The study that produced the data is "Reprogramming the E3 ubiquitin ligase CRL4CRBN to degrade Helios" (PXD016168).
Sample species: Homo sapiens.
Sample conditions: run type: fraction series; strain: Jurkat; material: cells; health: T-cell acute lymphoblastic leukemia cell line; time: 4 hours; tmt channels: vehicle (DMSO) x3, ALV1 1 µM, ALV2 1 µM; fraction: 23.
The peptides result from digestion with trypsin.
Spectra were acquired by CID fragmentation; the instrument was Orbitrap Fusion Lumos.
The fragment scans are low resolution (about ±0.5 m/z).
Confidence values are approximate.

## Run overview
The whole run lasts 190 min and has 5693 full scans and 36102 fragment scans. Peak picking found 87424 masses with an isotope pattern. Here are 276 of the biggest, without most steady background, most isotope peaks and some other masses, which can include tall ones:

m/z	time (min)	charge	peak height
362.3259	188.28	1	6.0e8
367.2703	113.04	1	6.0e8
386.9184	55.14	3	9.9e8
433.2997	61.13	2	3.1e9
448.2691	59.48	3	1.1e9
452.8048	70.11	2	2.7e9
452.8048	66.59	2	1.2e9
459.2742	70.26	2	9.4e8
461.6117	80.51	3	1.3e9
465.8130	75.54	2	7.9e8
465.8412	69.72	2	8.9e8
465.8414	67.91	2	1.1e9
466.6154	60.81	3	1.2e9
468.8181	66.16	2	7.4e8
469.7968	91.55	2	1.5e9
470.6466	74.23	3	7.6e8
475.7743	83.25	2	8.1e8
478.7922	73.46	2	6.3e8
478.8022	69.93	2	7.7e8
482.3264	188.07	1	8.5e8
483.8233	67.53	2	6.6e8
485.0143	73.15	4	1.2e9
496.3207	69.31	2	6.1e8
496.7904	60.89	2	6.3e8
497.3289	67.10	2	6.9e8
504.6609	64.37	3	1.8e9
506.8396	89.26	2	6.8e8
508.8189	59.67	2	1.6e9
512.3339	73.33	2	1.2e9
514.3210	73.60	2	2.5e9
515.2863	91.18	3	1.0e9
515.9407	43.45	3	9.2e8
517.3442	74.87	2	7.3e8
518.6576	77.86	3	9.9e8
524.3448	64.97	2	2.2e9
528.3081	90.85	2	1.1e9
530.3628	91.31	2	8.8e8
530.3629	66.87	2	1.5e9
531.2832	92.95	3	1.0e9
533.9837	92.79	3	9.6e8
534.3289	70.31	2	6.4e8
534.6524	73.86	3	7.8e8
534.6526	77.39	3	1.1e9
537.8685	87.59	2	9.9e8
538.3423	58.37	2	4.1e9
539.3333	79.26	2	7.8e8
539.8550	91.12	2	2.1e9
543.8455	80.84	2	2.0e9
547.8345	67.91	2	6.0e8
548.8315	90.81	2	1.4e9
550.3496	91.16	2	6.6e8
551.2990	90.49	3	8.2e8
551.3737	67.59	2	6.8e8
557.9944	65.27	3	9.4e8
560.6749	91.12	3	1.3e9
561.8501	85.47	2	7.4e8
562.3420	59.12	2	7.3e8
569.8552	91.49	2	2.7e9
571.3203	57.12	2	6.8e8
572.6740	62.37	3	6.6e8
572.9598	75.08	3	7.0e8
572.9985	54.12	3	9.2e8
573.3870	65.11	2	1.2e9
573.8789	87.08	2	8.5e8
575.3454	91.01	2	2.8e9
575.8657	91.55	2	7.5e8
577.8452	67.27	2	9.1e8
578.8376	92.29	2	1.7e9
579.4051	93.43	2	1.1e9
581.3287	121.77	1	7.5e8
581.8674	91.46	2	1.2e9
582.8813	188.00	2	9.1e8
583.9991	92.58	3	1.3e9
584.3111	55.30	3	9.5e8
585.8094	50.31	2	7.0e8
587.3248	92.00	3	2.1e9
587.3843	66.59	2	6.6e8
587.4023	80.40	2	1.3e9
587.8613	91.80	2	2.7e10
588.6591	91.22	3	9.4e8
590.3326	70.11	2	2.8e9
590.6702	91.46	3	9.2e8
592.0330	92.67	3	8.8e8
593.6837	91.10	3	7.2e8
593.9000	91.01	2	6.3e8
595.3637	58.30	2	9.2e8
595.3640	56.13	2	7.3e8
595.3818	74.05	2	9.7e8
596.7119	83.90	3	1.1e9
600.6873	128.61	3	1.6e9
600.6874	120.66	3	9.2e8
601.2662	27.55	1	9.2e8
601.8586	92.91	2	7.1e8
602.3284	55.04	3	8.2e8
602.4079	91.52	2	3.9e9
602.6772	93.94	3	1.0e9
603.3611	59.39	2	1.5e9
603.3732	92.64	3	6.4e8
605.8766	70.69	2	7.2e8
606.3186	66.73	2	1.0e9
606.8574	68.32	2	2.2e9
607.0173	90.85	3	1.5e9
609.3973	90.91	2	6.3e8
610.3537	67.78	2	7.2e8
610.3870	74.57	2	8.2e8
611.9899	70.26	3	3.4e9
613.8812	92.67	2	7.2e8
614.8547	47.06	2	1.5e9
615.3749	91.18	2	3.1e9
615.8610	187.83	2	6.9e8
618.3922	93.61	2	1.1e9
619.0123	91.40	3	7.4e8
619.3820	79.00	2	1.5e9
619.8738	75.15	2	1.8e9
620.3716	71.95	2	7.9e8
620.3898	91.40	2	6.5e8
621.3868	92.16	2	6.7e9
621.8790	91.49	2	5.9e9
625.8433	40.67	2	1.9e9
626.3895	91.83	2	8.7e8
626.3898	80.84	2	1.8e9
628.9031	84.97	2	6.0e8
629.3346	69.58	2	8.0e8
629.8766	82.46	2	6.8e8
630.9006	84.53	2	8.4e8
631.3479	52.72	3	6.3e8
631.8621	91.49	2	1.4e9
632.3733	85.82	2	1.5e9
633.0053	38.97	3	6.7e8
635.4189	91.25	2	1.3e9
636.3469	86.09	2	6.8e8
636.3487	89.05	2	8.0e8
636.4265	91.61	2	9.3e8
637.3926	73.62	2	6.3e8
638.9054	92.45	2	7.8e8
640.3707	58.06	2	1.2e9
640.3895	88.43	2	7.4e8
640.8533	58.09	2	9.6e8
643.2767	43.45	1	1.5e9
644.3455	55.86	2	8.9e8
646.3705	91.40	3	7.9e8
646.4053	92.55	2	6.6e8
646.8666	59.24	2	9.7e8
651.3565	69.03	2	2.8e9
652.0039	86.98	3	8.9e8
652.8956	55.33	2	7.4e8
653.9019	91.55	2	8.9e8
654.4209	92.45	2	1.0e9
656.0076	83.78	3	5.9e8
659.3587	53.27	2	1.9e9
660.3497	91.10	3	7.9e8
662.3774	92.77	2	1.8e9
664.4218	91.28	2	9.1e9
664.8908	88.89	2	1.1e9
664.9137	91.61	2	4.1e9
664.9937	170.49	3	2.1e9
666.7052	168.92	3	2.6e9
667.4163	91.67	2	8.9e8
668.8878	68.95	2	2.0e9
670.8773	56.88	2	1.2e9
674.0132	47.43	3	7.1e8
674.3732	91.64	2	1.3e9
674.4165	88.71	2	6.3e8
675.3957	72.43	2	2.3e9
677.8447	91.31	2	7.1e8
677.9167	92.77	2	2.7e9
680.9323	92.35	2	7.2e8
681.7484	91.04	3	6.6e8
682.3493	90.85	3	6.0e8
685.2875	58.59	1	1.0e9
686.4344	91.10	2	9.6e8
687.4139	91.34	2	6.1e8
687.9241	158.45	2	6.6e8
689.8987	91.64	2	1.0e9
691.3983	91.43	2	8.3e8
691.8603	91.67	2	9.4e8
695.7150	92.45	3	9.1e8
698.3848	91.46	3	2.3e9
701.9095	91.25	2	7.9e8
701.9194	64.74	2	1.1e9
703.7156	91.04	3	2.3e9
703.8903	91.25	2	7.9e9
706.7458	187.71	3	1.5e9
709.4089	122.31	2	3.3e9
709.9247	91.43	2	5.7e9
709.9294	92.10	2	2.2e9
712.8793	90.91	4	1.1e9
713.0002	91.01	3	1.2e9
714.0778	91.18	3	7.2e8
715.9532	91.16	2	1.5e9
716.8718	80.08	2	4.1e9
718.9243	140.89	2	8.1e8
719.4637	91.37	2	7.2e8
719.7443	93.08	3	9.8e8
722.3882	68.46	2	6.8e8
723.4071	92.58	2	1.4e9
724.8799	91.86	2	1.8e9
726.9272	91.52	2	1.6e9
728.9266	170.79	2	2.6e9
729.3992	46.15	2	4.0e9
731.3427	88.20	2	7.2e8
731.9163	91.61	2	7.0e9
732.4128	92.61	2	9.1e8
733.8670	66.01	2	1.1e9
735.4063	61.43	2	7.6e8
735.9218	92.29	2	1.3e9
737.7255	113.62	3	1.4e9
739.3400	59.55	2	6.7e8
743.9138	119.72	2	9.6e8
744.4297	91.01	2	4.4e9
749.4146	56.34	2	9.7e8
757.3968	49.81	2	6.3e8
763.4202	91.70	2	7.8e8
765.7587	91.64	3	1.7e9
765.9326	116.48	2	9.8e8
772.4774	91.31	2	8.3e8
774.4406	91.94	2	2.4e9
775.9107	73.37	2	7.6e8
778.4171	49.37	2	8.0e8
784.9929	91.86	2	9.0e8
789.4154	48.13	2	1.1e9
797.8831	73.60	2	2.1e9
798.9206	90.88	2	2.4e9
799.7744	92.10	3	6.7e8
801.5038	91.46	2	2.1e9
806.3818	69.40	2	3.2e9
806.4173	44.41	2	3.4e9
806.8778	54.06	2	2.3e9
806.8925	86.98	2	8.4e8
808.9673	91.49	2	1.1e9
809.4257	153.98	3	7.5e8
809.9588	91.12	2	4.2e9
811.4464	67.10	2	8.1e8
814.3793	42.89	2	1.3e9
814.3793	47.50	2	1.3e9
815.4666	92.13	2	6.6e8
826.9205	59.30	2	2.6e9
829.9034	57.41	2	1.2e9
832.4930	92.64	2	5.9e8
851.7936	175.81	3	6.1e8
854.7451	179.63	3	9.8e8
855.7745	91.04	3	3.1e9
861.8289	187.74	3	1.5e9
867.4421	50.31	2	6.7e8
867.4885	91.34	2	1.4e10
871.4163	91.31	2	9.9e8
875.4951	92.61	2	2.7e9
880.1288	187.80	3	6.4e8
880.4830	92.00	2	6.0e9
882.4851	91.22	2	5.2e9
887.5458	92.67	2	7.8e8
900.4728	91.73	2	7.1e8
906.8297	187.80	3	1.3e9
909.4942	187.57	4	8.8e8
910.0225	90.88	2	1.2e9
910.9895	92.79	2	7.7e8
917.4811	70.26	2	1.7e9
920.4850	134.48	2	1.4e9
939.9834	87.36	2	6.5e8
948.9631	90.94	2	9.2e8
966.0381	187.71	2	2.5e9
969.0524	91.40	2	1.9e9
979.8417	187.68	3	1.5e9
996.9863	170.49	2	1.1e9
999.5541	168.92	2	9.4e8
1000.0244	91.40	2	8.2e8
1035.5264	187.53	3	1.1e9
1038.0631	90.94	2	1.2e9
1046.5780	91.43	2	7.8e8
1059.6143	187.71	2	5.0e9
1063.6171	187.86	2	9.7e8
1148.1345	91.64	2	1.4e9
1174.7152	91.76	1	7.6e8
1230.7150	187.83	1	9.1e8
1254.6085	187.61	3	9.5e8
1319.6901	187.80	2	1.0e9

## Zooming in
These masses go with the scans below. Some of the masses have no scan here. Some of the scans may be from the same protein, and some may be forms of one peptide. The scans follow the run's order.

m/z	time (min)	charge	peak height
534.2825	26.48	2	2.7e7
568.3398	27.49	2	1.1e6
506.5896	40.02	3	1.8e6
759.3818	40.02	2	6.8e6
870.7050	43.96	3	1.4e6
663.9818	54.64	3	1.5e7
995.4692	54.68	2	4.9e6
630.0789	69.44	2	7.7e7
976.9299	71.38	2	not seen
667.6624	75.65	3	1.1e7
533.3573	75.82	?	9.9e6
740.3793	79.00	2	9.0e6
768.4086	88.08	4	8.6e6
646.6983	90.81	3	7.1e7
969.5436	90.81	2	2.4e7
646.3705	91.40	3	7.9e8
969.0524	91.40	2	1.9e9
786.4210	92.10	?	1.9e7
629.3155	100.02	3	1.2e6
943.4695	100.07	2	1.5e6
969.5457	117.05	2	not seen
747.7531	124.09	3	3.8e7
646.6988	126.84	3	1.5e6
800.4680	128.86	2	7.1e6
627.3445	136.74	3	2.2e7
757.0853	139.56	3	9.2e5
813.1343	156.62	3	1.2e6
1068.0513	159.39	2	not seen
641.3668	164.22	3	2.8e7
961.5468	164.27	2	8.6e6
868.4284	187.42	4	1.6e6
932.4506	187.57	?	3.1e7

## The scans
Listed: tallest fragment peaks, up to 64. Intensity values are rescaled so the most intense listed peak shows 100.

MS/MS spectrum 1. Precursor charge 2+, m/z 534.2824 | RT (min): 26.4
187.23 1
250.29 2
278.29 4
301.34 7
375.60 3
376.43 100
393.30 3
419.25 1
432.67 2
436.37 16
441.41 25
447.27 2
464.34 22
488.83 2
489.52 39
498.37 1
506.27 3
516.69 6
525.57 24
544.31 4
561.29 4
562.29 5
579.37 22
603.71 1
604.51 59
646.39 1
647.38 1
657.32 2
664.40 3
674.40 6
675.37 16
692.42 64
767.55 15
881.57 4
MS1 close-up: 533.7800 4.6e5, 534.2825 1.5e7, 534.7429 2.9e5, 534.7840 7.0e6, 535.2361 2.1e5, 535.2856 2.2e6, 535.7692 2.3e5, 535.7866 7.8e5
Possible peptides: {"EGNYDLK(+229.16)": "confident, 98%"}
Protein: Putative HERC2-like protein 3 (HERC2P3, Q9BVR0)
Labelled peaks: b2 187.23, b3 301.34, y1 376.43, a4 436.37, y5 2+ 441.41, b4-NH3 447.27, b4 464.34, y2 489.52, parent-H2O 2+ 525.57, b5-H2O 561.29, b5-NH3 562.29, b5 579.37, y3 604.51, a6 664.40, b6-H2O 674.40, b6-NH3 675.37, b6 692.42, y4 767.55, y5 881.57

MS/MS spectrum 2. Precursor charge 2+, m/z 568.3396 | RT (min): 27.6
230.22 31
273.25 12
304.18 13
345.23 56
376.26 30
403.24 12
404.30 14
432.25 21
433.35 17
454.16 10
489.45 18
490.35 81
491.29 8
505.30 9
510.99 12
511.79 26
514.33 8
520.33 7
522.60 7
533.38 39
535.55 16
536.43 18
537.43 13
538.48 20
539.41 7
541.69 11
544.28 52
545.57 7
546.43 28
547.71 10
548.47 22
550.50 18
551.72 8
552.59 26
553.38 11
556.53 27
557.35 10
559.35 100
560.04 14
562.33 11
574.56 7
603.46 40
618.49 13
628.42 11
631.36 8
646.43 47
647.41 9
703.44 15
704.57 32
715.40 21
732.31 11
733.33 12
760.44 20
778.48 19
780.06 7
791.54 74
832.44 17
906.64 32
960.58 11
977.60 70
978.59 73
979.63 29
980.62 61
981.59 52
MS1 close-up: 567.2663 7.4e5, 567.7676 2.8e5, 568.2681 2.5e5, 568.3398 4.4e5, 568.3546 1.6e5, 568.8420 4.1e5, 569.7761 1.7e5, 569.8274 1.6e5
Possible peptides: {"(+229.16)-DSTLGGK(+229.16)": "confident, 99%"}
Protein: Sterol-4-alpha-carboxylate 3-dehydrogenase, decarboxylating (NSDHL, Q15738)
Labelled peaks: b1 345.23, y1 376.26, a2 404.30, b2 432.25, y2 433.35, y3 490.35, y3 13C 491.29, a3 505.30, b3 533.38, parent-H2O 2+ 559.35, y4 603.46, b4-H2O 628.42, b4 646.43, b4 13C 647.41, b5 703.44, y5 704.57, b6 760.44, y6 791.54

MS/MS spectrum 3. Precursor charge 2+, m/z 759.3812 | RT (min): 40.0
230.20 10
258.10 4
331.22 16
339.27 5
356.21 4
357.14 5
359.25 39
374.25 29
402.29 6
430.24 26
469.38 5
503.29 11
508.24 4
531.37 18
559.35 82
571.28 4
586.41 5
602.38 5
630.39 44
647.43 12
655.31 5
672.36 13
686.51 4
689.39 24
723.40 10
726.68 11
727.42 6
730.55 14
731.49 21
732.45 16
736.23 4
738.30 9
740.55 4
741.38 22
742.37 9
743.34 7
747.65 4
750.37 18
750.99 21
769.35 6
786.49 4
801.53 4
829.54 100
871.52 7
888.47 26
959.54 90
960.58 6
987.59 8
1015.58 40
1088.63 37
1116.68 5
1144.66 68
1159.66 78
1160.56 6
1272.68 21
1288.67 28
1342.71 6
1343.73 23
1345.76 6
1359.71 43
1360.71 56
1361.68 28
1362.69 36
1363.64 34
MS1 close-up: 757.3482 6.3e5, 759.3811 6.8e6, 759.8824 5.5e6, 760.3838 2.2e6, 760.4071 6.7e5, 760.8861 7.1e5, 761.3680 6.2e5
Possible peptides: {"(+229.16)-EAEAQAWEQAR": "confident, 99%"}
Protein: Coiled-coil domain-containing protein 88B (CCDC88B, A6NC98)
Labelled peaks: a1 331.22, y3-H2O 356.21, b1 359.25, y3 374.25, a2 402.29, b2 430.24, y4 503.29, a3 531.37, b3 559.35, a4 602.38, b4 630.39, y5-NH3 672.36, y5 689.39, b5-H2O 740.55, b5-NH3 741.38, b5-NH3 13C 742.37, parent-H2O 2+ 750.37, a6 801.53, b6 829.54, y7-NH3 871.52, y7 888.47, y8 959.54, y8 13C 960.58, a7 987.59, b7 1015.58, y9 1088.63, a8 1116.68, b8 1144.66, y10 1159.66, y10 13C 1160.56, b9 1272.68, b10 1343.73

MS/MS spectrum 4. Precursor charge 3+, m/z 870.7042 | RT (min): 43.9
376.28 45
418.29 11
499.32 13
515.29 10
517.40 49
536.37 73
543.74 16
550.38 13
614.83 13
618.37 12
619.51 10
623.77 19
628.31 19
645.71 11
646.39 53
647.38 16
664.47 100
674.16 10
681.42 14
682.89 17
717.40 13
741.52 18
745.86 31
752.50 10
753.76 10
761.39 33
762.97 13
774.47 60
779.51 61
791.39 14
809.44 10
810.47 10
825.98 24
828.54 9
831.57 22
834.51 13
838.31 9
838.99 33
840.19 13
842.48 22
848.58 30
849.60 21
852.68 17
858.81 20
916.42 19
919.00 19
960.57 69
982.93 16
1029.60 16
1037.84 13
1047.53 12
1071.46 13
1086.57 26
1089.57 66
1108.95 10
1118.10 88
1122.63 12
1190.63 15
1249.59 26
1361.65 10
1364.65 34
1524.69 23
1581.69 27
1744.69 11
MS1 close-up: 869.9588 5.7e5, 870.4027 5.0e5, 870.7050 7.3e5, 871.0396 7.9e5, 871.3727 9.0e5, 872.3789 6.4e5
Possible peptides: {"(+229.16)-GMVEQGEEC(+57.02)DC(+57.02)GYSDQC(+57.02)K(+229.16)": "confident, 99%"}
Protein: Disintegrin and metalloproteinase domain-containing protein 10 (ADAM10, O14672)
Labelled peaks: y1 376.28, b2 418.29, b3-H2O 499.32, y6 2+ 515.29, b3 517.40, y2 536.37, y7 2+ 543.74, a4 618.37, y8 2+ 623.77, b4-H2O 628.31, b4 646.39, y3 664.47, y9 2+ 681.42, b10 2+ 682.89, y10-H2O 2+ 752.50, y10 2+ 761.39, b11 2+ 762.97, b5 774.47, y4 779.51, b12 2+ 791.39, y11 2+ 825.98, b6 831.57, b14 2+ 916.42, y13 2+ 919.00, b7 960.57, y14 2+ 982.93, y6 1029.60, b16 2+ 1037.84, y15 2+ 1047.53, y7 1086.57, b8 1089.57, b17-H2O 2+ 1108.95, b17 2+ 1118.10, b9 1249.59, y9 1361.65, b10 1364.65, b11 1524.69, b12 1581.69, b13 1744.69

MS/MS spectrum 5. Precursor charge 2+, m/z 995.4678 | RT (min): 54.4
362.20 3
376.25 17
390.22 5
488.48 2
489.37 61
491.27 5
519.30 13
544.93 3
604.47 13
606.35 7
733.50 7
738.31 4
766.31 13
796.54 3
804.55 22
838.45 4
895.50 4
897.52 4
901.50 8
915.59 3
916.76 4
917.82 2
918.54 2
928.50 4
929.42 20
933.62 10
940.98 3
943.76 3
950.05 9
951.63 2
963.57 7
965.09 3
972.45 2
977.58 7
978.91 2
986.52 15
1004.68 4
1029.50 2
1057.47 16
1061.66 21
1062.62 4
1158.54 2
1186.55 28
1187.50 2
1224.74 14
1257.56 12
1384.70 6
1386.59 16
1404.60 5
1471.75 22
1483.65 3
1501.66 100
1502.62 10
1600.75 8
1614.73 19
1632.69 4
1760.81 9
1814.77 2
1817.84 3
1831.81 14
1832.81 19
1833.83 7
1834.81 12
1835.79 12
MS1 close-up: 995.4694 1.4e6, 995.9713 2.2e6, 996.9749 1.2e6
Possible peptides: {"(+229.16)-C(+57.02)ESC(+57.02)YGAEAEDIK(+229.16)": "confident, 99%"}
Protein: Endoplasmic reticulum-Golgi intermediate compartment protein 3 (ERGIC3, Q9Y282)
Labelled peaks: a1 362.20, y1 376.25, b1 390.22, y2 489.37, a2 491.27, b2 519.30, y3 604.47, b3 606.35, y4 733.50, a4 738.31, b4 766.31, y5 804.55, a5 901.50, y6-H2O 915.59, b5 929.42, y6 933.62, y7 1004.68, a7 1029.50, b7 1057.47, y8 1061.66, y8 13C 1062.62, a8 1158.54, b8 1186.55, b8 13C 1187.50, y9 1224.74, b9 1257.56, y10 1384.70, b10 1386.59, y11 1471.75, b11-H2O 1483.65, b11 1501.66, b11 13C 1502.62, y12 1600.75, b12 1614.73

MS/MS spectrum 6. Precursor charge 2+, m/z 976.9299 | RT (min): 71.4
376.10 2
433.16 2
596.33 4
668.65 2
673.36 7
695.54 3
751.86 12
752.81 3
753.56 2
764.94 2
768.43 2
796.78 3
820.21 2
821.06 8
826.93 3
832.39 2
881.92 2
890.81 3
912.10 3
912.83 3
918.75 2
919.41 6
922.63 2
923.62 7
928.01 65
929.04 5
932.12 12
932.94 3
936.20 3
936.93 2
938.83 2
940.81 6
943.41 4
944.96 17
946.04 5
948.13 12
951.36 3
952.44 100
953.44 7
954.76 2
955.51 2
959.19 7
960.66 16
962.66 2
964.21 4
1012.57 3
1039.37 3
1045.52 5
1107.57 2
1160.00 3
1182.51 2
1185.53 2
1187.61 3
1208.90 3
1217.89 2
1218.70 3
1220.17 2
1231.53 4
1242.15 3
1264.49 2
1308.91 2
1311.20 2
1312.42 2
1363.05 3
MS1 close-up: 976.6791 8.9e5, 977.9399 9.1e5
Possible peptides: no confident match

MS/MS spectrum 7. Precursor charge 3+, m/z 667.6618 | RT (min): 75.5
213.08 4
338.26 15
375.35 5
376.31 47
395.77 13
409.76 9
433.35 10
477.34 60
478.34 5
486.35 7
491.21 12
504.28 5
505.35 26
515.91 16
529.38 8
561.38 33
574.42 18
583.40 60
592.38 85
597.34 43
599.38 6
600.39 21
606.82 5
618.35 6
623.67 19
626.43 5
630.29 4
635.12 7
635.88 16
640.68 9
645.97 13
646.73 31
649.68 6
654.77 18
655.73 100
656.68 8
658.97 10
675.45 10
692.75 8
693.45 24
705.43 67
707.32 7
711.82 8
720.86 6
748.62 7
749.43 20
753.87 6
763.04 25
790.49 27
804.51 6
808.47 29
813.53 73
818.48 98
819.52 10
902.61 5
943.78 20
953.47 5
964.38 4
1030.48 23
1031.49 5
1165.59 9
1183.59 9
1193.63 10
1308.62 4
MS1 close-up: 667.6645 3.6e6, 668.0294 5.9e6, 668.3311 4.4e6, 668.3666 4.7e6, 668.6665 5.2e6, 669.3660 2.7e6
Possible peptides: {"(+229.16)-AM(+15.99)LPC(+57.02)PDYDTDTK(+229.16)": "confident, 99%"}
Protein: Activating signal cointegrator 1 complex subunit 3 (ASCC3, Q8N3C0)
Labelled peaks: y1 376.31, b5 2+ 409.76, y2 477.34, y2 13C 478.34, y6 2+ 486.35, b7 2+ 515.91, b3 561.38, y3-H2O 574.42, y8-H2O 2+ 583.40, y3 592.38, b8 2+ 597.34, b9-H2O 2+ 645.97, b9 2+ 654.77, y4-H2O 675.45, y4 693.45, b10 2+ 705.43, y10-H2O 2+ 711.82, y10 2+ 720.86, b11-H2O 2+ 753.87, b11 2+ 763.04, y5-H2O or a5 790.49, b12-H2O 2+ 804.51, y5 808.47, b12 2+ 813.53, b5 818.48, b5 13C 819.52, y6-H2O 953.47, b7 1030.48, b7 13C 1031.49, y8-H2O or a8 1165.59, y8 1183.59, b8 1193.63, b9 1308.62

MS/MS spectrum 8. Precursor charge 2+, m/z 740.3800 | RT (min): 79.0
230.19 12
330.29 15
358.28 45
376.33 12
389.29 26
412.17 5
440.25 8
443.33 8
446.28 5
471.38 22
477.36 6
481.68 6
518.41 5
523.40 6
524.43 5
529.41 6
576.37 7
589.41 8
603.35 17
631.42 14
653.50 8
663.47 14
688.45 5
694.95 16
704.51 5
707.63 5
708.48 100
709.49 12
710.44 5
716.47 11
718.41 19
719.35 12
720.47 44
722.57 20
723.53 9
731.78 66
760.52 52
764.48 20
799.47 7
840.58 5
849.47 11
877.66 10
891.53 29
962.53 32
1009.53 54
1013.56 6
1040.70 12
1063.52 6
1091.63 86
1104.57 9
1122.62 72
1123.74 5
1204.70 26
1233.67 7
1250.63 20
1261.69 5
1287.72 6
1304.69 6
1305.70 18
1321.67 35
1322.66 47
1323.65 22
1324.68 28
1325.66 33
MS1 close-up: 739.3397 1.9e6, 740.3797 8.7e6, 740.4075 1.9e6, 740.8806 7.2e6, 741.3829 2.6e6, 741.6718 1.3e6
Possible peptides: {"(+229.16)-QIC(+57.02)EMAELTR": "confident, 99%"}
Protein: Centrosome-associated protein 350 (CEP350, Q5VT06)
Labelled peaks: a1 330.29, b1 358.28, y3 389.29, a2 443.33, b2 471.38, y4 518.41, y5 589.41, a3 603.35, b3 631.42, y6 720.47, parent-H2O 2+ 731.78, b4 760.52, y7 849.47, b5 891.53, b6 962.53, y8 1009.53, a7 1063.52, b7 1091.63, y9-H2O 1104.57, y9 1122.62, y9 13C 1123.74, b8 1204.70, b9-H2O 1287.72, b9 1305.70

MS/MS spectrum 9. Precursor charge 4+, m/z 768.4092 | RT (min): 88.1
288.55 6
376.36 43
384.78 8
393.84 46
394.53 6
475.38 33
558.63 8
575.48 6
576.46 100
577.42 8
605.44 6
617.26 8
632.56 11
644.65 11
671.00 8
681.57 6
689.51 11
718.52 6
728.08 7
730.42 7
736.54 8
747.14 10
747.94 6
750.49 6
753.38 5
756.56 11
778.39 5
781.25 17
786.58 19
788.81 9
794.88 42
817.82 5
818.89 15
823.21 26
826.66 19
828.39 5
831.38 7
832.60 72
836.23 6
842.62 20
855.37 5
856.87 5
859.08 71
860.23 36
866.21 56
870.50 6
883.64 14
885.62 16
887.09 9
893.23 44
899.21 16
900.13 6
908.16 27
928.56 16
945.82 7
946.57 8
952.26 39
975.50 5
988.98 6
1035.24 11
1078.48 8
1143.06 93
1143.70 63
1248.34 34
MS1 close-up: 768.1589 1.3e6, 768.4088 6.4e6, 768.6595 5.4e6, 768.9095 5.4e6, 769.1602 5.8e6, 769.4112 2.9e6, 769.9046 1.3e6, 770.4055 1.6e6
Possible peptides: {"SEAEEAITSFNGHK(+229.16)PPGSSEPITVK(+229.16)": "confident, 99%"}
Protein: ELAV-like protein 1 (ELAVL1, Q15717)
Labelled peaks: y1 376.36, y5 2+ 393.84, y2 475.38, y3 576.46, y3 13C 577.42, b6 617.26, y11 2+ 671.00, y4 689.51, b7 730.42, y18 3+ 781.25, y5 786.58, b21 3+ 794.88, y19 3+ 818.89, b8 831.38, b22 3+ 832.60, y20 3+ 842.62, b14 2+ 866.21, y21 3+ 885.62, b24 3+ 899.21, y22 3+ 928.56, y23 3+ 952.26, b18 2+ 1035.24, b19 2+ 1078.48, b20 2+ 1143.06, b22 2+ 1248.34

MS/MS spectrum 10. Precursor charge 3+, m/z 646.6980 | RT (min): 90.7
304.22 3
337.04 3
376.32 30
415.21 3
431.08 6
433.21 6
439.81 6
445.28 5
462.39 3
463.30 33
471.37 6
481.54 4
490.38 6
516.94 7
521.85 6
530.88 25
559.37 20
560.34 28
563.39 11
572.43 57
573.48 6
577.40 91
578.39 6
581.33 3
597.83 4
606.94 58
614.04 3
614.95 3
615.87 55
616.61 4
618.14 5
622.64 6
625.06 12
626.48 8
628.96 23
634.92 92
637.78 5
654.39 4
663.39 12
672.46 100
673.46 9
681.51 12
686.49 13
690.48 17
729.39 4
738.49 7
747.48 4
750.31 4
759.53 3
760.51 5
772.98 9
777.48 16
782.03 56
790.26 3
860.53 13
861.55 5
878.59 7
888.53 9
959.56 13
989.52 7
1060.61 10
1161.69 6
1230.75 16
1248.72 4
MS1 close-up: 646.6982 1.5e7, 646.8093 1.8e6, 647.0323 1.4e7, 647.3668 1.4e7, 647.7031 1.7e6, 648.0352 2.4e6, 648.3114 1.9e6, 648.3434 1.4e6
Possible peptides: {"(+229.16)-ETLLN(+0.98)SATTSLNSK(+229.16)": "fairly confident, 95%"}
Protein: T-complex protein 1 subunit delta (CCT4, P50991)
Labelled peaks: y1 376.32, y6 2+ 439.81, y2 463.30, b7-H2O 2+ 471.37, y7 2+ 490.38, b8-H2O 2+ 521.85, b8 2+ 530.88, y3-H2O 559.37, y3-NH3 or y9-H2O 2+ 560.34, b9-H2O 2+ 572.43, y3 577.40, y3 13C 578.39, b9 2+ 581.33, b10-H2O 2+ 615.87, b10 2+ 625.06, b11-H2O 2+ or y4-H2O 672.46, b11 2+ 681.51, b4 686.49, y4 690.48, b12-H2O 2+ 729.39, b12 2+ 738.49, y5-H2O 759.53, y5-NH3 760.51, b13-H2O 2+ 772.98, y5 777.48, b13 2+ 782.03, y6-H2O or a6 860.53, y6 878.59, b6 888.53, b7 959.56, b8 1060.61, b9 1161.69, b10-H2O 1230.75, b10 1248.72

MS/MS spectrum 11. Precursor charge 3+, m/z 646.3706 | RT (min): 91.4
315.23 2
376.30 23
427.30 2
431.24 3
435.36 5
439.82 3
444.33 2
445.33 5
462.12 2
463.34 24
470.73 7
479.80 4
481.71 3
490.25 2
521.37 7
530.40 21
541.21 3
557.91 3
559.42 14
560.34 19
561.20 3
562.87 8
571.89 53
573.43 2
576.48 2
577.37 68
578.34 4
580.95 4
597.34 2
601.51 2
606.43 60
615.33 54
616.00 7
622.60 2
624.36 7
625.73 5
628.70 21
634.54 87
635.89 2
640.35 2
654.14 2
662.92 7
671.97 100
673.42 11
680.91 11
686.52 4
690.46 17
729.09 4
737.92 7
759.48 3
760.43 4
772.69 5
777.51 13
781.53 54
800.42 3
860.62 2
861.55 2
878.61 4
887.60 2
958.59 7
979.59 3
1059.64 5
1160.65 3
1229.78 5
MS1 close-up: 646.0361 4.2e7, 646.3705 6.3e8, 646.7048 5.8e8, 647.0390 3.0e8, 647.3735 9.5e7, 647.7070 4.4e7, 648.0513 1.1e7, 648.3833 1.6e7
Against scan 10, the neutral mass is about 0.98 Da lighter. Shared peaks include that scan's b9 2+, y1, y2, y3, y4, y5, y6 and y6 2+.
Possible peptides: {"(+229.16)-ETLLNSATTSLNSK(+229.16)": "confident, 99%"}
Protein: T-complex protein 1 subunit delta (CCT4, P50991)
Labelled peaks: y1 376.30, y6 2+ 439.82, y2-H2O 445.33, y2 463.34, b7 2+ 479.80, b8-H2O 2+ 521.37, b8 2+ 530.40, y3-H2O 559.42, y3-NH3 or y9-H2O 2+ 560.34, b9-H2O 2+ 571.89, b3 573.43, y3 577.37, y3 13C 578.34, b9 2+ 580.95, b10-H2O 2+ 615.33, b10 2+ 624.36, b11-H2O 2+ 671.97, y4-NH3 673.42, b11 2+ 680.91, b4 686.52, y4 690.46, b12 2+ 737.92, y5-H2O 759.48, y5-NH3 760.43, y5 777.51, b13 2+ 781.53, b5 800.42, y6 878.61, b7 958.59, y7 979.59, b8 1059.64, b9 1160.65, b10-H2O 1229.78

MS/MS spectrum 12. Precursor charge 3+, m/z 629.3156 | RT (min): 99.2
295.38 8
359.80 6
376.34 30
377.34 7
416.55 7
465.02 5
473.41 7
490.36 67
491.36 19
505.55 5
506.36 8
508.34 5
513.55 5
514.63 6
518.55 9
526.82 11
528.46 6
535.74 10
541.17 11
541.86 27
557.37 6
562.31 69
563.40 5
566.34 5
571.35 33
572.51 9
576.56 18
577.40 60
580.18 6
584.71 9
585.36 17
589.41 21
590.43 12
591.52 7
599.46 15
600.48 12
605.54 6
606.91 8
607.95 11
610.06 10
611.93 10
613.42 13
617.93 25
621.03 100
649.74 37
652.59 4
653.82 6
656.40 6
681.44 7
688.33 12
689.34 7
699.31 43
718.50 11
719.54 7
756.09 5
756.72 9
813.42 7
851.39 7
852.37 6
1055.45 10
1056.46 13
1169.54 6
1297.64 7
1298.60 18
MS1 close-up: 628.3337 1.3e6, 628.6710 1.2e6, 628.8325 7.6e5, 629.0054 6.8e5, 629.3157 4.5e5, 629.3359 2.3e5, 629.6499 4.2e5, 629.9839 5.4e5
Possible peptides: {"NEGC(+57.02)QVYGFLEVNK(+229.16)": "confident, 99%"}
Protein: Endoplasmic reticulum-Golgi intermediate compartment protein 3 (ERGIC3, Q9Y282)
Labelled peaks: y3 2+ or b5 2+ 295.38, y4 2+ 359.80, y1 376.34, y1 13C 377.34, y5 2+ 416.55, y2-NH3 473.41, y2 490.36, y2 13C 491.36, y7 2+ 518.55, b9 2+ 528.46, y3-H2O 571.35, y3-H2O 13C 572.51, b10 2+ 584.71, y3 589.41, y9 2+ or b11 2+ 649.74, b6 688.33, b6 13C 689.34, b12 2+ 699.31, y4 718.50, b13 2+ 756.09, b7 851.39, b9 1055.45, b11 1297.64

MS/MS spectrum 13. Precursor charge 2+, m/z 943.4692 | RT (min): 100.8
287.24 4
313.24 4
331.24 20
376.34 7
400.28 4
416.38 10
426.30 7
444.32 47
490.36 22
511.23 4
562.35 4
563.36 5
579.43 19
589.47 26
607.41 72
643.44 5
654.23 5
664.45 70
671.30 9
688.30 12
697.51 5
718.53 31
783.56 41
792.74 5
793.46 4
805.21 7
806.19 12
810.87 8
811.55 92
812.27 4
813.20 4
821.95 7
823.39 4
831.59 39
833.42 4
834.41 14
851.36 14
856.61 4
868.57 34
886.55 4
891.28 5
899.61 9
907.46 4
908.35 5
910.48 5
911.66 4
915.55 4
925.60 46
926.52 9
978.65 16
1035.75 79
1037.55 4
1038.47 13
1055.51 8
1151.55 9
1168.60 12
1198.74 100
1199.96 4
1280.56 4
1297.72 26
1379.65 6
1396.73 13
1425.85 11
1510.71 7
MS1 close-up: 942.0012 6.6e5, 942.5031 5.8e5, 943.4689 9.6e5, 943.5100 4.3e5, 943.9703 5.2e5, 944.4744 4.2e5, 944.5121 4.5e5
Same neutral mass as scan 12, in a different charge state, but 2 min later. Recurring here: that scan's b6, b7, b9, y1, y2, y3 and y4.
Possible peptides: {"NEGC(+57.02)QVYGFLEVNK(+229.16)": "confident, 99%"}
Protein: Endoplasmic reticulum-Golgi intermediate compartment protein 3 (ERGIC3, Q9Y282)
Labelled peaks: y1 376.34, y2 490.36, y3 589.47, b6-NH3 671.30, b6 688.30, y4 718.53, y11 2+ 793.46, y12 2+ 821.95, a7 823.39, y5 831.59, b7-H2O 833.42, b7-NH3 834.41, b7 851.36, y13 2+ 886.55, b8 908.35, y6 978.65, y7 1035.75, b9-H2O 1037.55, b9-NH3 1038.47, b9 1055.51, b10-NH3 1151.55, b10 1168.60, y8 1198.74, b11-NH3 1280.56, y9 or b11 1297.72, b12-NH3 1379.65, b12 1396.73, y10 1425.85, b13 1510.71

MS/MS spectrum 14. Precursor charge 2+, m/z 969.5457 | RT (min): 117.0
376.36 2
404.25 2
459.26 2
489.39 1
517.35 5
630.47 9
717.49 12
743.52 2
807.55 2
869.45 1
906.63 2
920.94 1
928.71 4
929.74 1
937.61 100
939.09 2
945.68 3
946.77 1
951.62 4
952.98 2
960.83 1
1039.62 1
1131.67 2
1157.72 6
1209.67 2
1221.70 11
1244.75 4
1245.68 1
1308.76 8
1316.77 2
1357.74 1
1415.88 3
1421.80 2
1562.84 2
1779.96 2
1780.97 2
Possible peptides: {"(+229.16)-SSLLSPMSVNAVM(+15.99)K(+229.16)": "confident, 99%"}
Protein: T-complex protein 1 subunit delta (CCT4, P50991)
Labelled peaks: b2 404.25, a3 489.39, b3 517.35, b4 630.47, b5 717.49, y5 807.55, y6 906.63, b7 945.68, b7 13C 946.77, b9 1131.67, y9 1221.70, y10 1308.76, b11 1316.77, b12 1415.88, y11 1421.80, b13 1562.84

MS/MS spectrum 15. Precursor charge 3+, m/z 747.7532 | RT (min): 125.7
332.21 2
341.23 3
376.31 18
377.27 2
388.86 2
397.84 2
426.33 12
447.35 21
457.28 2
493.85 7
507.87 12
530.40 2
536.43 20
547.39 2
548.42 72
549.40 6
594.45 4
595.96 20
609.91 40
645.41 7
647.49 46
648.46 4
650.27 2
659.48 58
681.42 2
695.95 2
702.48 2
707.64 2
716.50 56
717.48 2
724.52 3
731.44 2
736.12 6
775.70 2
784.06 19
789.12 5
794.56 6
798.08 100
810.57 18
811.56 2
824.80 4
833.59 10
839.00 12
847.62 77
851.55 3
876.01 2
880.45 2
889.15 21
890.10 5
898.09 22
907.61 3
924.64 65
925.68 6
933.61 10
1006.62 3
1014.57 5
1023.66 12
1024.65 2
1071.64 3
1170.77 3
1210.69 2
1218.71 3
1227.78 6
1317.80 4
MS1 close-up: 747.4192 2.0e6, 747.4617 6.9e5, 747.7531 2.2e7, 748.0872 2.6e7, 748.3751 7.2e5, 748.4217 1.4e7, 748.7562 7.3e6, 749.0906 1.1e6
Possible peptides: {"(+229.16)-VAGHSLGYGFVNYVTAK(+229.16)": "confident, 99%"}
Protein: ELAV-like protein 1 (ELAVL1, Q15717)
Labelled peaks: b5 2+ 341.23, y1 376.31, y1 13C 377.27, b7 2+ 426.33, y2 447.35, b3 457.28, b8 2+ 507.87, b9 2+ 536.43, y3 548.42, y3 13C 549.40, b4 594.45, y14 3+ 595.96, b10 2+ 609.91, y4 647.49, y4 13C 648.46, b11 2+ 659.48, b5 681.42, b12 2+ 716.50, y11 2+ 724.52, b6 794.56, b13 2+ 798.08, y5 810.57, y5 13C 811.56, b7-H2O 833.59, b14 2+ 847.62, b7 851.55, b15-H2O 2+ 889.15, b15 2+ 898.09, y6-NH3 907.61, y6 924.64, y6 13C 925.68, b16 2+ 933.61, y7-NH3 1006.62, b8 1014.57, y7 1023.66, y7 13C 1024.65, b9 1071.64, y8 1170.77, b10 1218.71, y9 1227.78, b11 1317.80

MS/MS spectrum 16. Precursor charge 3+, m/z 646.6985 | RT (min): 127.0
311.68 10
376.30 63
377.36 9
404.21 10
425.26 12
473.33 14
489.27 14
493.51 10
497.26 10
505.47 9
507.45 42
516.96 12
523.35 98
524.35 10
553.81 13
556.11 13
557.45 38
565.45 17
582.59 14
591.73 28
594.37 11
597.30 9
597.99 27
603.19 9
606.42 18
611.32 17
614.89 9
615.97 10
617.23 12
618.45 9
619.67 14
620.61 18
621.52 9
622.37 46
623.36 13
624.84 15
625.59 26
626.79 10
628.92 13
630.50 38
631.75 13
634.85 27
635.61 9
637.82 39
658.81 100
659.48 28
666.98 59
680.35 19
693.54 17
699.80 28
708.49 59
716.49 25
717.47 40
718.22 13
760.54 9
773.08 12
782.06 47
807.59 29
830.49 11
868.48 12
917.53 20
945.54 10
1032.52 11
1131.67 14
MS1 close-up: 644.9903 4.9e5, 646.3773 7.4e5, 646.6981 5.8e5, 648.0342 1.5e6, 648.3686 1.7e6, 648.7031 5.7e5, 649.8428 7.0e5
Same neutral mass as scan 14, at another charge, but 10 min later. Shared peaks include scan 14's b4, b5, b7, b9 and y5.
Possible peptides: {"(+229.16)-SSLLSPMSVNAVM(+15.99)K(+229.16)": "confident, 99%"}
Protein: T-complex protein 1 subunit delta (CCT4, P50991)
Labelled peaks: y3 2+ 311.68, y1 376.30, y1 13C 377.36, b7 2+ 473.33, y7 2+ 497.26, b8 2+ 516.96, y2 523.35, y2 13C 524.35, b9-H2O 2+ 557.45, y9 2+ 611.32, y3 622.37, b4 630.50, b11 2+ 658.81, y4 693.54, b12 2+ 708.49, b5 717.47, b13-H2O 2+ 773.08, b13 2+ 782.06, y5 807.59, b7 945.54, b8 1032.52, b9 1131.67

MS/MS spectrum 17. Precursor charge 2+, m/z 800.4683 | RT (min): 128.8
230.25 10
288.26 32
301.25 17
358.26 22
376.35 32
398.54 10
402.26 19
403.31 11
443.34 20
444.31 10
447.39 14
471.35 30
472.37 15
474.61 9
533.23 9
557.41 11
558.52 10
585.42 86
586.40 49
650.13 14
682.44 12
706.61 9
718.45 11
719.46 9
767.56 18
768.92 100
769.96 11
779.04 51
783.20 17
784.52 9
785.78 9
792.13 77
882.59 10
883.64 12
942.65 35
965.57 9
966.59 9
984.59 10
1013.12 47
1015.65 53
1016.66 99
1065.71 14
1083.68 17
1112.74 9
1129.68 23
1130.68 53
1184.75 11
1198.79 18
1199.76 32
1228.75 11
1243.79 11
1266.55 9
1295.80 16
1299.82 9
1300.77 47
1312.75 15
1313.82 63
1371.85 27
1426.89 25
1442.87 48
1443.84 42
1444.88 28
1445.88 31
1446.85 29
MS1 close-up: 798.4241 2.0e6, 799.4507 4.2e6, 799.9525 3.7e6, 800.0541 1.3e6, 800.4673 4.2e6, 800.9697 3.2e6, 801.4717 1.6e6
Possible peptides: {"(+229.16)-AGLNPISTVTELR": "confident, 99%"}
Protein: T-complex protein 1 subunit delta (CCT4, P50991)
Labelled peaks: y2 288.26, b1 301.25, b2 358.26, a3 443.34, b3 471.35, a4 557.41, b4 585.42, b5 682.44, y6 718.45, a6 767.56, b7 882.59, b8-H2O 965.57, y9 1015.65, b9-NH3 1065.71, y10 1129.68, b11-NH3 1295.80, y12 1299.82, b11 1312.75

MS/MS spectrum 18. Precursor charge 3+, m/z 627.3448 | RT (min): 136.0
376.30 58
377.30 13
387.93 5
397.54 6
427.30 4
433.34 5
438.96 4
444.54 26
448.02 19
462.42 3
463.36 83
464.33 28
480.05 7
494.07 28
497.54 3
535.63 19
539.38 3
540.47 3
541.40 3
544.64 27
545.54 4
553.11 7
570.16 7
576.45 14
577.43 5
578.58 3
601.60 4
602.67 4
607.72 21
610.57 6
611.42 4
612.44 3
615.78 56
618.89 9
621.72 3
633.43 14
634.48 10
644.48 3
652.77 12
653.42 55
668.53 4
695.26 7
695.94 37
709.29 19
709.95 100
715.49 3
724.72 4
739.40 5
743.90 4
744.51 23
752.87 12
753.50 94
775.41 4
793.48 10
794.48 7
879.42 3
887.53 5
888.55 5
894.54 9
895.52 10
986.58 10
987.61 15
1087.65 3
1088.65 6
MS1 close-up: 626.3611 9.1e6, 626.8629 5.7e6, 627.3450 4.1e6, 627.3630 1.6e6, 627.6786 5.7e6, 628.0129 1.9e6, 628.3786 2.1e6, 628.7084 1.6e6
Possible peptides: {"(+229.16)-HFMELVTC(+57.02)GLSK(+229.16)": "confident, 99%"}
Protein: Small ribosomal subunit protein mS31 (MRPS31, Q92665)
Labelled peaks: y1 376.30, y1 13C 377.30, b5 2+ 444.54, y6 2+ 448.02, y2 463.36, y2 13C 464.33, b6 2+ 494.07, y7 2+ 497.54, b7-H2O 2+ 535.63, b7 2+ 544.64, y3 576.45, y3 13C 577.43, y4 633.43, b9 2+ 652.77, b10 2+ 709.29, b11 2+ 752.87, y5 793.48, b5 887.53, y6 894.54, b6 986.58, b7 1087.65, y8-H2O 1088.65

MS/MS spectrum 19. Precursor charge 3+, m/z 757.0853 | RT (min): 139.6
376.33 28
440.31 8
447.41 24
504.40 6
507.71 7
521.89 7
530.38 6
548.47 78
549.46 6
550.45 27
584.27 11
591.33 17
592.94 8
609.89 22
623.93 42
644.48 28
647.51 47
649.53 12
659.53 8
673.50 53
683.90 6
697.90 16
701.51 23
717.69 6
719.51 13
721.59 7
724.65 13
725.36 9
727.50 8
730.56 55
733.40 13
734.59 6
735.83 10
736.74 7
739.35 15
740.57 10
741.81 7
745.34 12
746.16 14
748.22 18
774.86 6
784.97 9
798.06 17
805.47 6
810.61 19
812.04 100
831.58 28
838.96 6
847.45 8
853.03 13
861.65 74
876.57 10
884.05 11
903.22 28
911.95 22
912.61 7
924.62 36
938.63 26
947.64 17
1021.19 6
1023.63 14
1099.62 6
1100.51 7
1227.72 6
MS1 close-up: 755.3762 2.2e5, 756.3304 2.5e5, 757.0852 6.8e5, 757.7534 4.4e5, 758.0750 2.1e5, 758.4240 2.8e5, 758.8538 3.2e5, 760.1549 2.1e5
Against scan 15, the neutral mass is about 28.00 Da heavier. Recurring here: that scan's y2, y3, y4, y5, y6, y7, y9 and y11 2+. Shifted by that mass, divided by the ion's charge: that scan's b8 2+ to 521.89, b9 to 1099.62, b9 2+ to 550.45, b10 2+ to 623.93, b11 2+ to 673.50.
Possible peptides: {"(+229.16)-VAGHS(+27.99)LGYGFVNYVTAK(+229.16)": "leaning, 80%"}
Protein: ELAV-like protein 1 (ELAVL1, Q15717), if the peptide is right
Labelled peaks: y1 376.33, b7 2+ or b3-NH3 440.31, y2 447.41, b8 2+ 521.89, y3-H2O 530.38, y3 548.47, y3 13C 549.46, b9 2+ 550.45, b10 2+ 623.93, y4 647.51, b11 2+ 673.50, b12-H2O 2+ 721.59, y11 2+ 724.65, b12 2+ 730.56, y5 810.61, b13 2+ 812.04, b14 2+ 861.65, b15-H2O 2+ 903.22, b15 2+ 911.95, y6 924.62, b16-H2O 2+ 938.63, b16 2+ 947.64, y7 1023.63, b9 1099.62, y9 1227.72

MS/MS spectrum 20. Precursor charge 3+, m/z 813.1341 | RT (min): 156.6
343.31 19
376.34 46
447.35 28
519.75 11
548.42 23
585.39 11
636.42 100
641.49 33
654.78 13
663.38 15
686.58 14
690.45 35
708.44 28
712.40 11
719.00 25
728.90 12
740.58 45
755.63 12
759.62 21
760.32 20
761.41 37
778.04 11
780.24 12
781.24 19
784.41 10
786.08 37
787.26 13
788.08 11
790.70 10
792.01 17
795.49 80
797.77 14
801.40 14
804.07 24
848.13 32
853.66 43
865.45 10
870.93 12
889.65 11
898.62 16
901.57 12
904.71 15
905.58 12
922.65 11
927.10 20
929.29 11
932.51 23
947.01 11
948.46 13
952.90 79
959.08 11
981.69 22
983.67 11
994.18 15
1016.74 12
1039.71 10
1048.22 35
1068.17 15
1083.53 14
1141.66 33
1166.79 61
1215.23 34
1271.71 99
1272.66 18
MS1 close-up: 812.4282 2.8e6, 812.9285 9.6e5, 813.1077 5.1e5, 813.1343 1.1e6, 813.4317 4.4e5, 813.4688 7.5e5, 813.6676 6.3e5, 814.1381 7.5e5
Possible peptides: {"(+229.16)-GLLQVLQGQPGGQHPLLEAPR": "confident, 99%"}
Protein: Coiled-coil domain-containing protein 88B (CCDC88B, A6NC98)
Labelled peaks: y3 343.31, y5 585.39, y12 2+ 636.42, b4 641.49, y14 2+ 728.90, b5 740.58, y7 795.49, b6 853.66, b16 2+ 927.10, y8 932.51, b7 981.69, b17 2+ 983.67, b18 2+ 1048.22, b19 2+ 1083.53, b9 1166.79, y12 1271.71, y12 13C 1272.66

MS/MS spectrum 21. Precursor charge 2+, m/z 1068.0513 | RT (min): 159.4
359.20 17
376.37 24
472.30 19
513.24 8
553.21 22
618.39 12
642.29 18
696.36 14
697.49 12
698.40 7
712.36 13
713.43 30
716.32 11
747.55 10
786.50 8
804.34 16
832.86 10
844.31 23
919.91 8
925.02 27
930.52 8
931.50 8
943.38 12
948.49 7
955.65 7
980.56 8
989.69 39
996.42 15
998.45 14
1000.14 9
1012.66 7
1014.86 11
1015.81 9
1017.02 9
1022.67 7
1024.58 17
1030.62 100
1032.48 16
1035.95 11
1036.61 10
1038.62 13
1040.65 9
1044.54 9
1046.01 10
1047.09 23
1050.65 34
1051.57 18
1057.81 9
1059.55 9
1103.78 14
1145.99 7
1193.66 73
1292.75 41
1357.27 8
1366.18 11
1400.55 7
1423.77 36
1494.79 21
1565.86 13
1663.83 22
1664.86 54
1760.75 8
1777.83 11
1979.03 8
Possible peptides: {"(+229.16)-EIPYSEDFEVSSFK(+229.16)": "fairly confident, 90%"}
Protein: Centrosome-associated protein 350 (CEP350, Q5VT06)
Labelled peaks: b1 359.20, y1 376.37, b2 472.30, b6-H2O 930.52, b6 948.49, y12 1663.83

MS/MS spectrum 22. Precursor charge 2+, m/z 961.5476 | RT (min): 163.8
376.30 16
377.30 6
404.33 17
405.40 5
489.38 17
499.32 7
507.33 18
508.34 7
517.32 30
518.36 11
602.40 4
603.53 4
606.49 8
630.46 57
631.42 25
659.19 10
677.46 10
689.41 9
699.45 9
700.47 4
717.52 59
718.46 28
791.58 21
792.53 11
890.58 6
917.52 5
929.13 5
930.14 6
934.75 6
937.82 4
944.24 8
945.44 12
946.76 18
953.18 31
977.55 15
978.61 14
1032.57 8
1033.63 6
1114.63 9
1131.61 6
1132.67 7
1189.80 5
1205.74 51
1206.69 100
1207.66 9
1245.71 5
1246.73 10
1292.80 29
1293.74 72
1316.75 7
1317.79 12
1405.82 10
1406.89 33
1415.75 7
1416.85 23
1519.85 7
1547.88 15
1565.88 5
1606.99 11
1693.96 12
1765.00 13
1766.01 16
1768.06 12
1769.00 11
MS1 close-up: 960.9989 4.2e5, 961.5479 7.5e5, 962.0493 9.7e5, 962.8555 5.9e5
Relative to scan 16, this peptide measures about 15.99 Da lighter. Shared peaks include scan 16's b4, b5, b7, b8 and b9. Shifted by that mass: scan 16's y2 to 507.33, y3 to 606.49, y4 to 677.46, y5 to 791.58.
Possible peptides: {"(+229.16)-SSLLSPMSVNAVMK(+229.16)": "confident, 99%"}
Protein: T-complex protein 1 subunit delta (CCT4, P50991)
Labelled peaks: y1 or a2 376.30, b2 404.33, b2 13C 405.40, a3 or y2-H2O 489.38, b3-H2O 499.32, y2 507.33, y2 13C 508.34, b3 517.32, b3 13C 518.36, a4 602.40, y3 606.49, b4 630.46, b4 13C 631.42, y4 677.46, a5 689.41, b5-H2O 699.45, b5 717.52, b5 13C 718.46, y5 791.58, y5 13C 792.53, y6 890.58, a7 917.52, b7 945.44, y7 977.55, b8 1032.57, b8 13C 1033.63, b9 1131.61, y9 1205.74, b10 1245.71, y10 1292.80, b11 1316.75, y11 1405.82, b12 1415.75

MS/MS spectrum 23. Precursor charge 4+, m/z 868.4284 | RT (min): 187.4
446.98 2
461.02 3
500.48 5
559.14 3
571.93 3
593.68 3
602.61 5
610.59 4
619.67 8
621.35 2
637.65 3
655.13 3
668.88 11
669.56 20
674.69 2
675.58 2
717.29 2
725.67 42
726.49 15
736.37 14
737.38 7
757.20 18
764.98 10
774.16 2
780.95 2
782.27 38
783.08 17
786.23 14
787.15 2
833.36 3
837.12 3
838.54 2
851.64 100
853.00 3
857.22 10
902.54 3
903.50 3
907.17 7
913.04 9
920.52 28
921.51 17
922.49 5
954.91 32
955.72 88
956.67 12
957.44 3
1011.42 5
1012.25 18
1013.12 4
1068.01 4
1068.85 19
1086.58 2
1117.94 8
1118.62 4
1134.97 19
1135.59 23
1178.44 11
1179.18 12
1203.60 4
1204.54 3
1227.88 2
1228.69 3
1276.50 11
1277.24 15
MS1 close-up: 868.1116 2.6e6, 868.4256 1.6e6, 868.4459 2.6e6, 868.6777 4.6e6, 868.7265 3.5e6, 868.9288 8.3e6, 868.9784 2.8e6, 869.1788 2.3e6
Possible peptides: {"(+229.16)-EVYDPSPVSPFIC(+57.02)YYDDK(+229.16)YEIQER": "confident, 99%"}
Protein: Zinc finger CCHC domain-containing protein 7 (ZCCHC7, Q8N3Z6)
Labelled peaks: b3 621.35, b4 736.37, b4 13C 737.38, b12 2+ 780.95, b5 833.36, b6-H2O 902.54, b6 920.52, b6 13C 921.51, y12 2+ 955.72, y13 2+ 1012.25, y15 2+ 1134.97, y16 2+ 1178.44, b9 1203.60, b9 13C 1204.54, y17 2+ 1227.88, y18 2+ 1276.50

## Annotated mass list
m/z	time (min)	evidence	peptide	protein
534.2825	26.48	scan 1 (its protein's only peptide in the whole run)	EGNYDLK(+229.16)	HERC2P3 (rests on one peptide)
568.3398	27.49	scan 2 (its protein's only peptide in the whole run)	(+229.16)-DSTLGGK(+229.16)	NSDHL (rests on one peptide)
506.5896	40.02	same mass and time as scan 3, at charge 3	(+229.16)-EAEAQAWEQAR	CCDC88B
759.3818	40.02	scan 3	(+229.16)-EAEAQAWEQAR	CCDC88B
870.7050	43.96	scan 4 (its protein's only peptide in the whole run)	(+229.16)-GMVEQGEEC(+57.02)DC(+57.02)GYSDQC(+57.02)K(+229.16)	ADAM10 (rests on one peptide)
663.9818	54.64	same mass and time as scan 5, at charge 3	(+229.16)-C(+57.02)ESC(+57.02)YGAEAEDIK(+229.16)	ERGIC3
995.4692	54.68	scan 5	(+229.16)-C(+57.02)ESC(+57.02)YGAEAEDIK(+229.16)	ERGIC3
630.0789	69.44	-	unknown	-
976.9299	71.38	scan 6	unknown	-
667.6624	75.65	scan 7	(+229.16)-AM(+15.99)LPC(+57.02)PDYDTDTK(+229.16)	ASCC3
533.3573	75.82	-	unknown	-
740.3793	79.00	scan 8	(+229.16)-QIC(+57.02)EMAELTR	CEP350
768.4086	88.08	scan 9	SEAEEAITSFNGHK(+229.16)PPGSSEPITVK(+229.16)	ELAVL1
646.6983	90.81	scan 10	(+229.16)-ETLLN(+0.98)SATTSLNSK(+229.16)	CCT4
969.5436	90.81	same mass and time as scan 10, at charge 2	(+229.16)-ETLLN(+0.98)SATTSLNSK(+229.16)	CCT4
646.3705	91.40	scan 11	(+229.16)-ETLLNSATTSLNSK(+229.16)	CCT4
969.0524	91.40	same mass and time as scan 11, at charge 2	(+229.16)-ETLLNSATTSLNSK(+229.16)	CCT4
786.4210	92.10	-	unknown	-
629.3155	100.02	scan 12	NEGC(+57.02)QVYGFLEVNK(+229.16)	ERGIC3
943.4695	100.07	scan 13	NEGC(+57.02)QVYGFLEVNK(+229.16)	ERGIC3
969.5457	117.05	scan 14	(+229.16)-SSLLSPMSVNAVM(+15.99)K(+229.16)	CCT4
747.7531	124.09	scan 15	(+229.16)-VAGHSLGYGFVNYVTAK(+229.16)	ELAVL1
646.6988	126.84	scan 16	(+229.16)-SSLLSPMSVNAVM(+15.99)K(+229.16)	CCT4
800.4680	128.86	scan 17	(+229.16)-AGLNPISTVTELR	CCT4
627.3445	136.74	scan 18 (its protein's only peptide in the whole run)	(+229.16)-HFMELVTC(+57.02)GLSK(+229.16)	MRPS31 (rests on one peptide)
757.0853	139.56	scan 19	(+229.16)-VAGHS(+27.99)LGYGFVNYVTAK(+229.16) (uncertain)	ELAVL1, if the peptide is right
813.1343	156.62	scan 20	(+229.16)-GLLQVLQGQPGGQHPLLEAPR	CCDC88B
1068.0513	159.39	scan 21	(+229.16)-EIPYSEDFEVSSFK(+229.16)	CEP350
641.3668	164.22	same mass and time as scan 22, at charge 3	(+229.16)-SSLLSPMSVNAVMK(+229.16)	CCT4
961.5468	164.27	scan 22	(+229.16)-SSLLSPMSVNAVMK(+229.16)	CCT4
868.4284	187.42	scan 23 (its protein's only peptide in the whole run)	(+229.16)-EVYDPSPVSPFIC(+57.02)YYDDK(+229.16)YEIQER	ZCCHC7 (rests on one peptide)
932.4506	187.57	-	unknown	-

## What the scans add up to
- Scans 3 and 20: 2 peptides of Coiled-coil domain-containing protein 88B (CCDC88B, A6NC98). These scans cover residues 473-493 and 782-792 of its 1476 residues.
- Scans 5, 12 and 13: 2 peptides of Endoplasmic reticulum-Golgi intermediate compartment protein 3 (ERGIC3, Q9Y282). These scans cover residues 142-154 and 196-209 of its 383 residues.
- Scans 8 and 21: 2 peptides of Centrosome-associated protein 350 (CEP350, Q5VT06). These scans cover residues 1451-1460 and 2372-2385 of its 3117 residues.
- Scans 9 and 15: 2 peptides of ELAV-like protein 1 (ELAVL1, Q15717). These scans cover residues 56-72 and 158-182 of its 326 residues. Scan 19 may belong here too.
- Scans 10, 11, 14, 16, 17 and 22: 3 peptides of T-complex protein 1 subunit delta (CCT4, P50991). These scans cover residues 161-174, 180-193 and 469-481 of its 539 residues.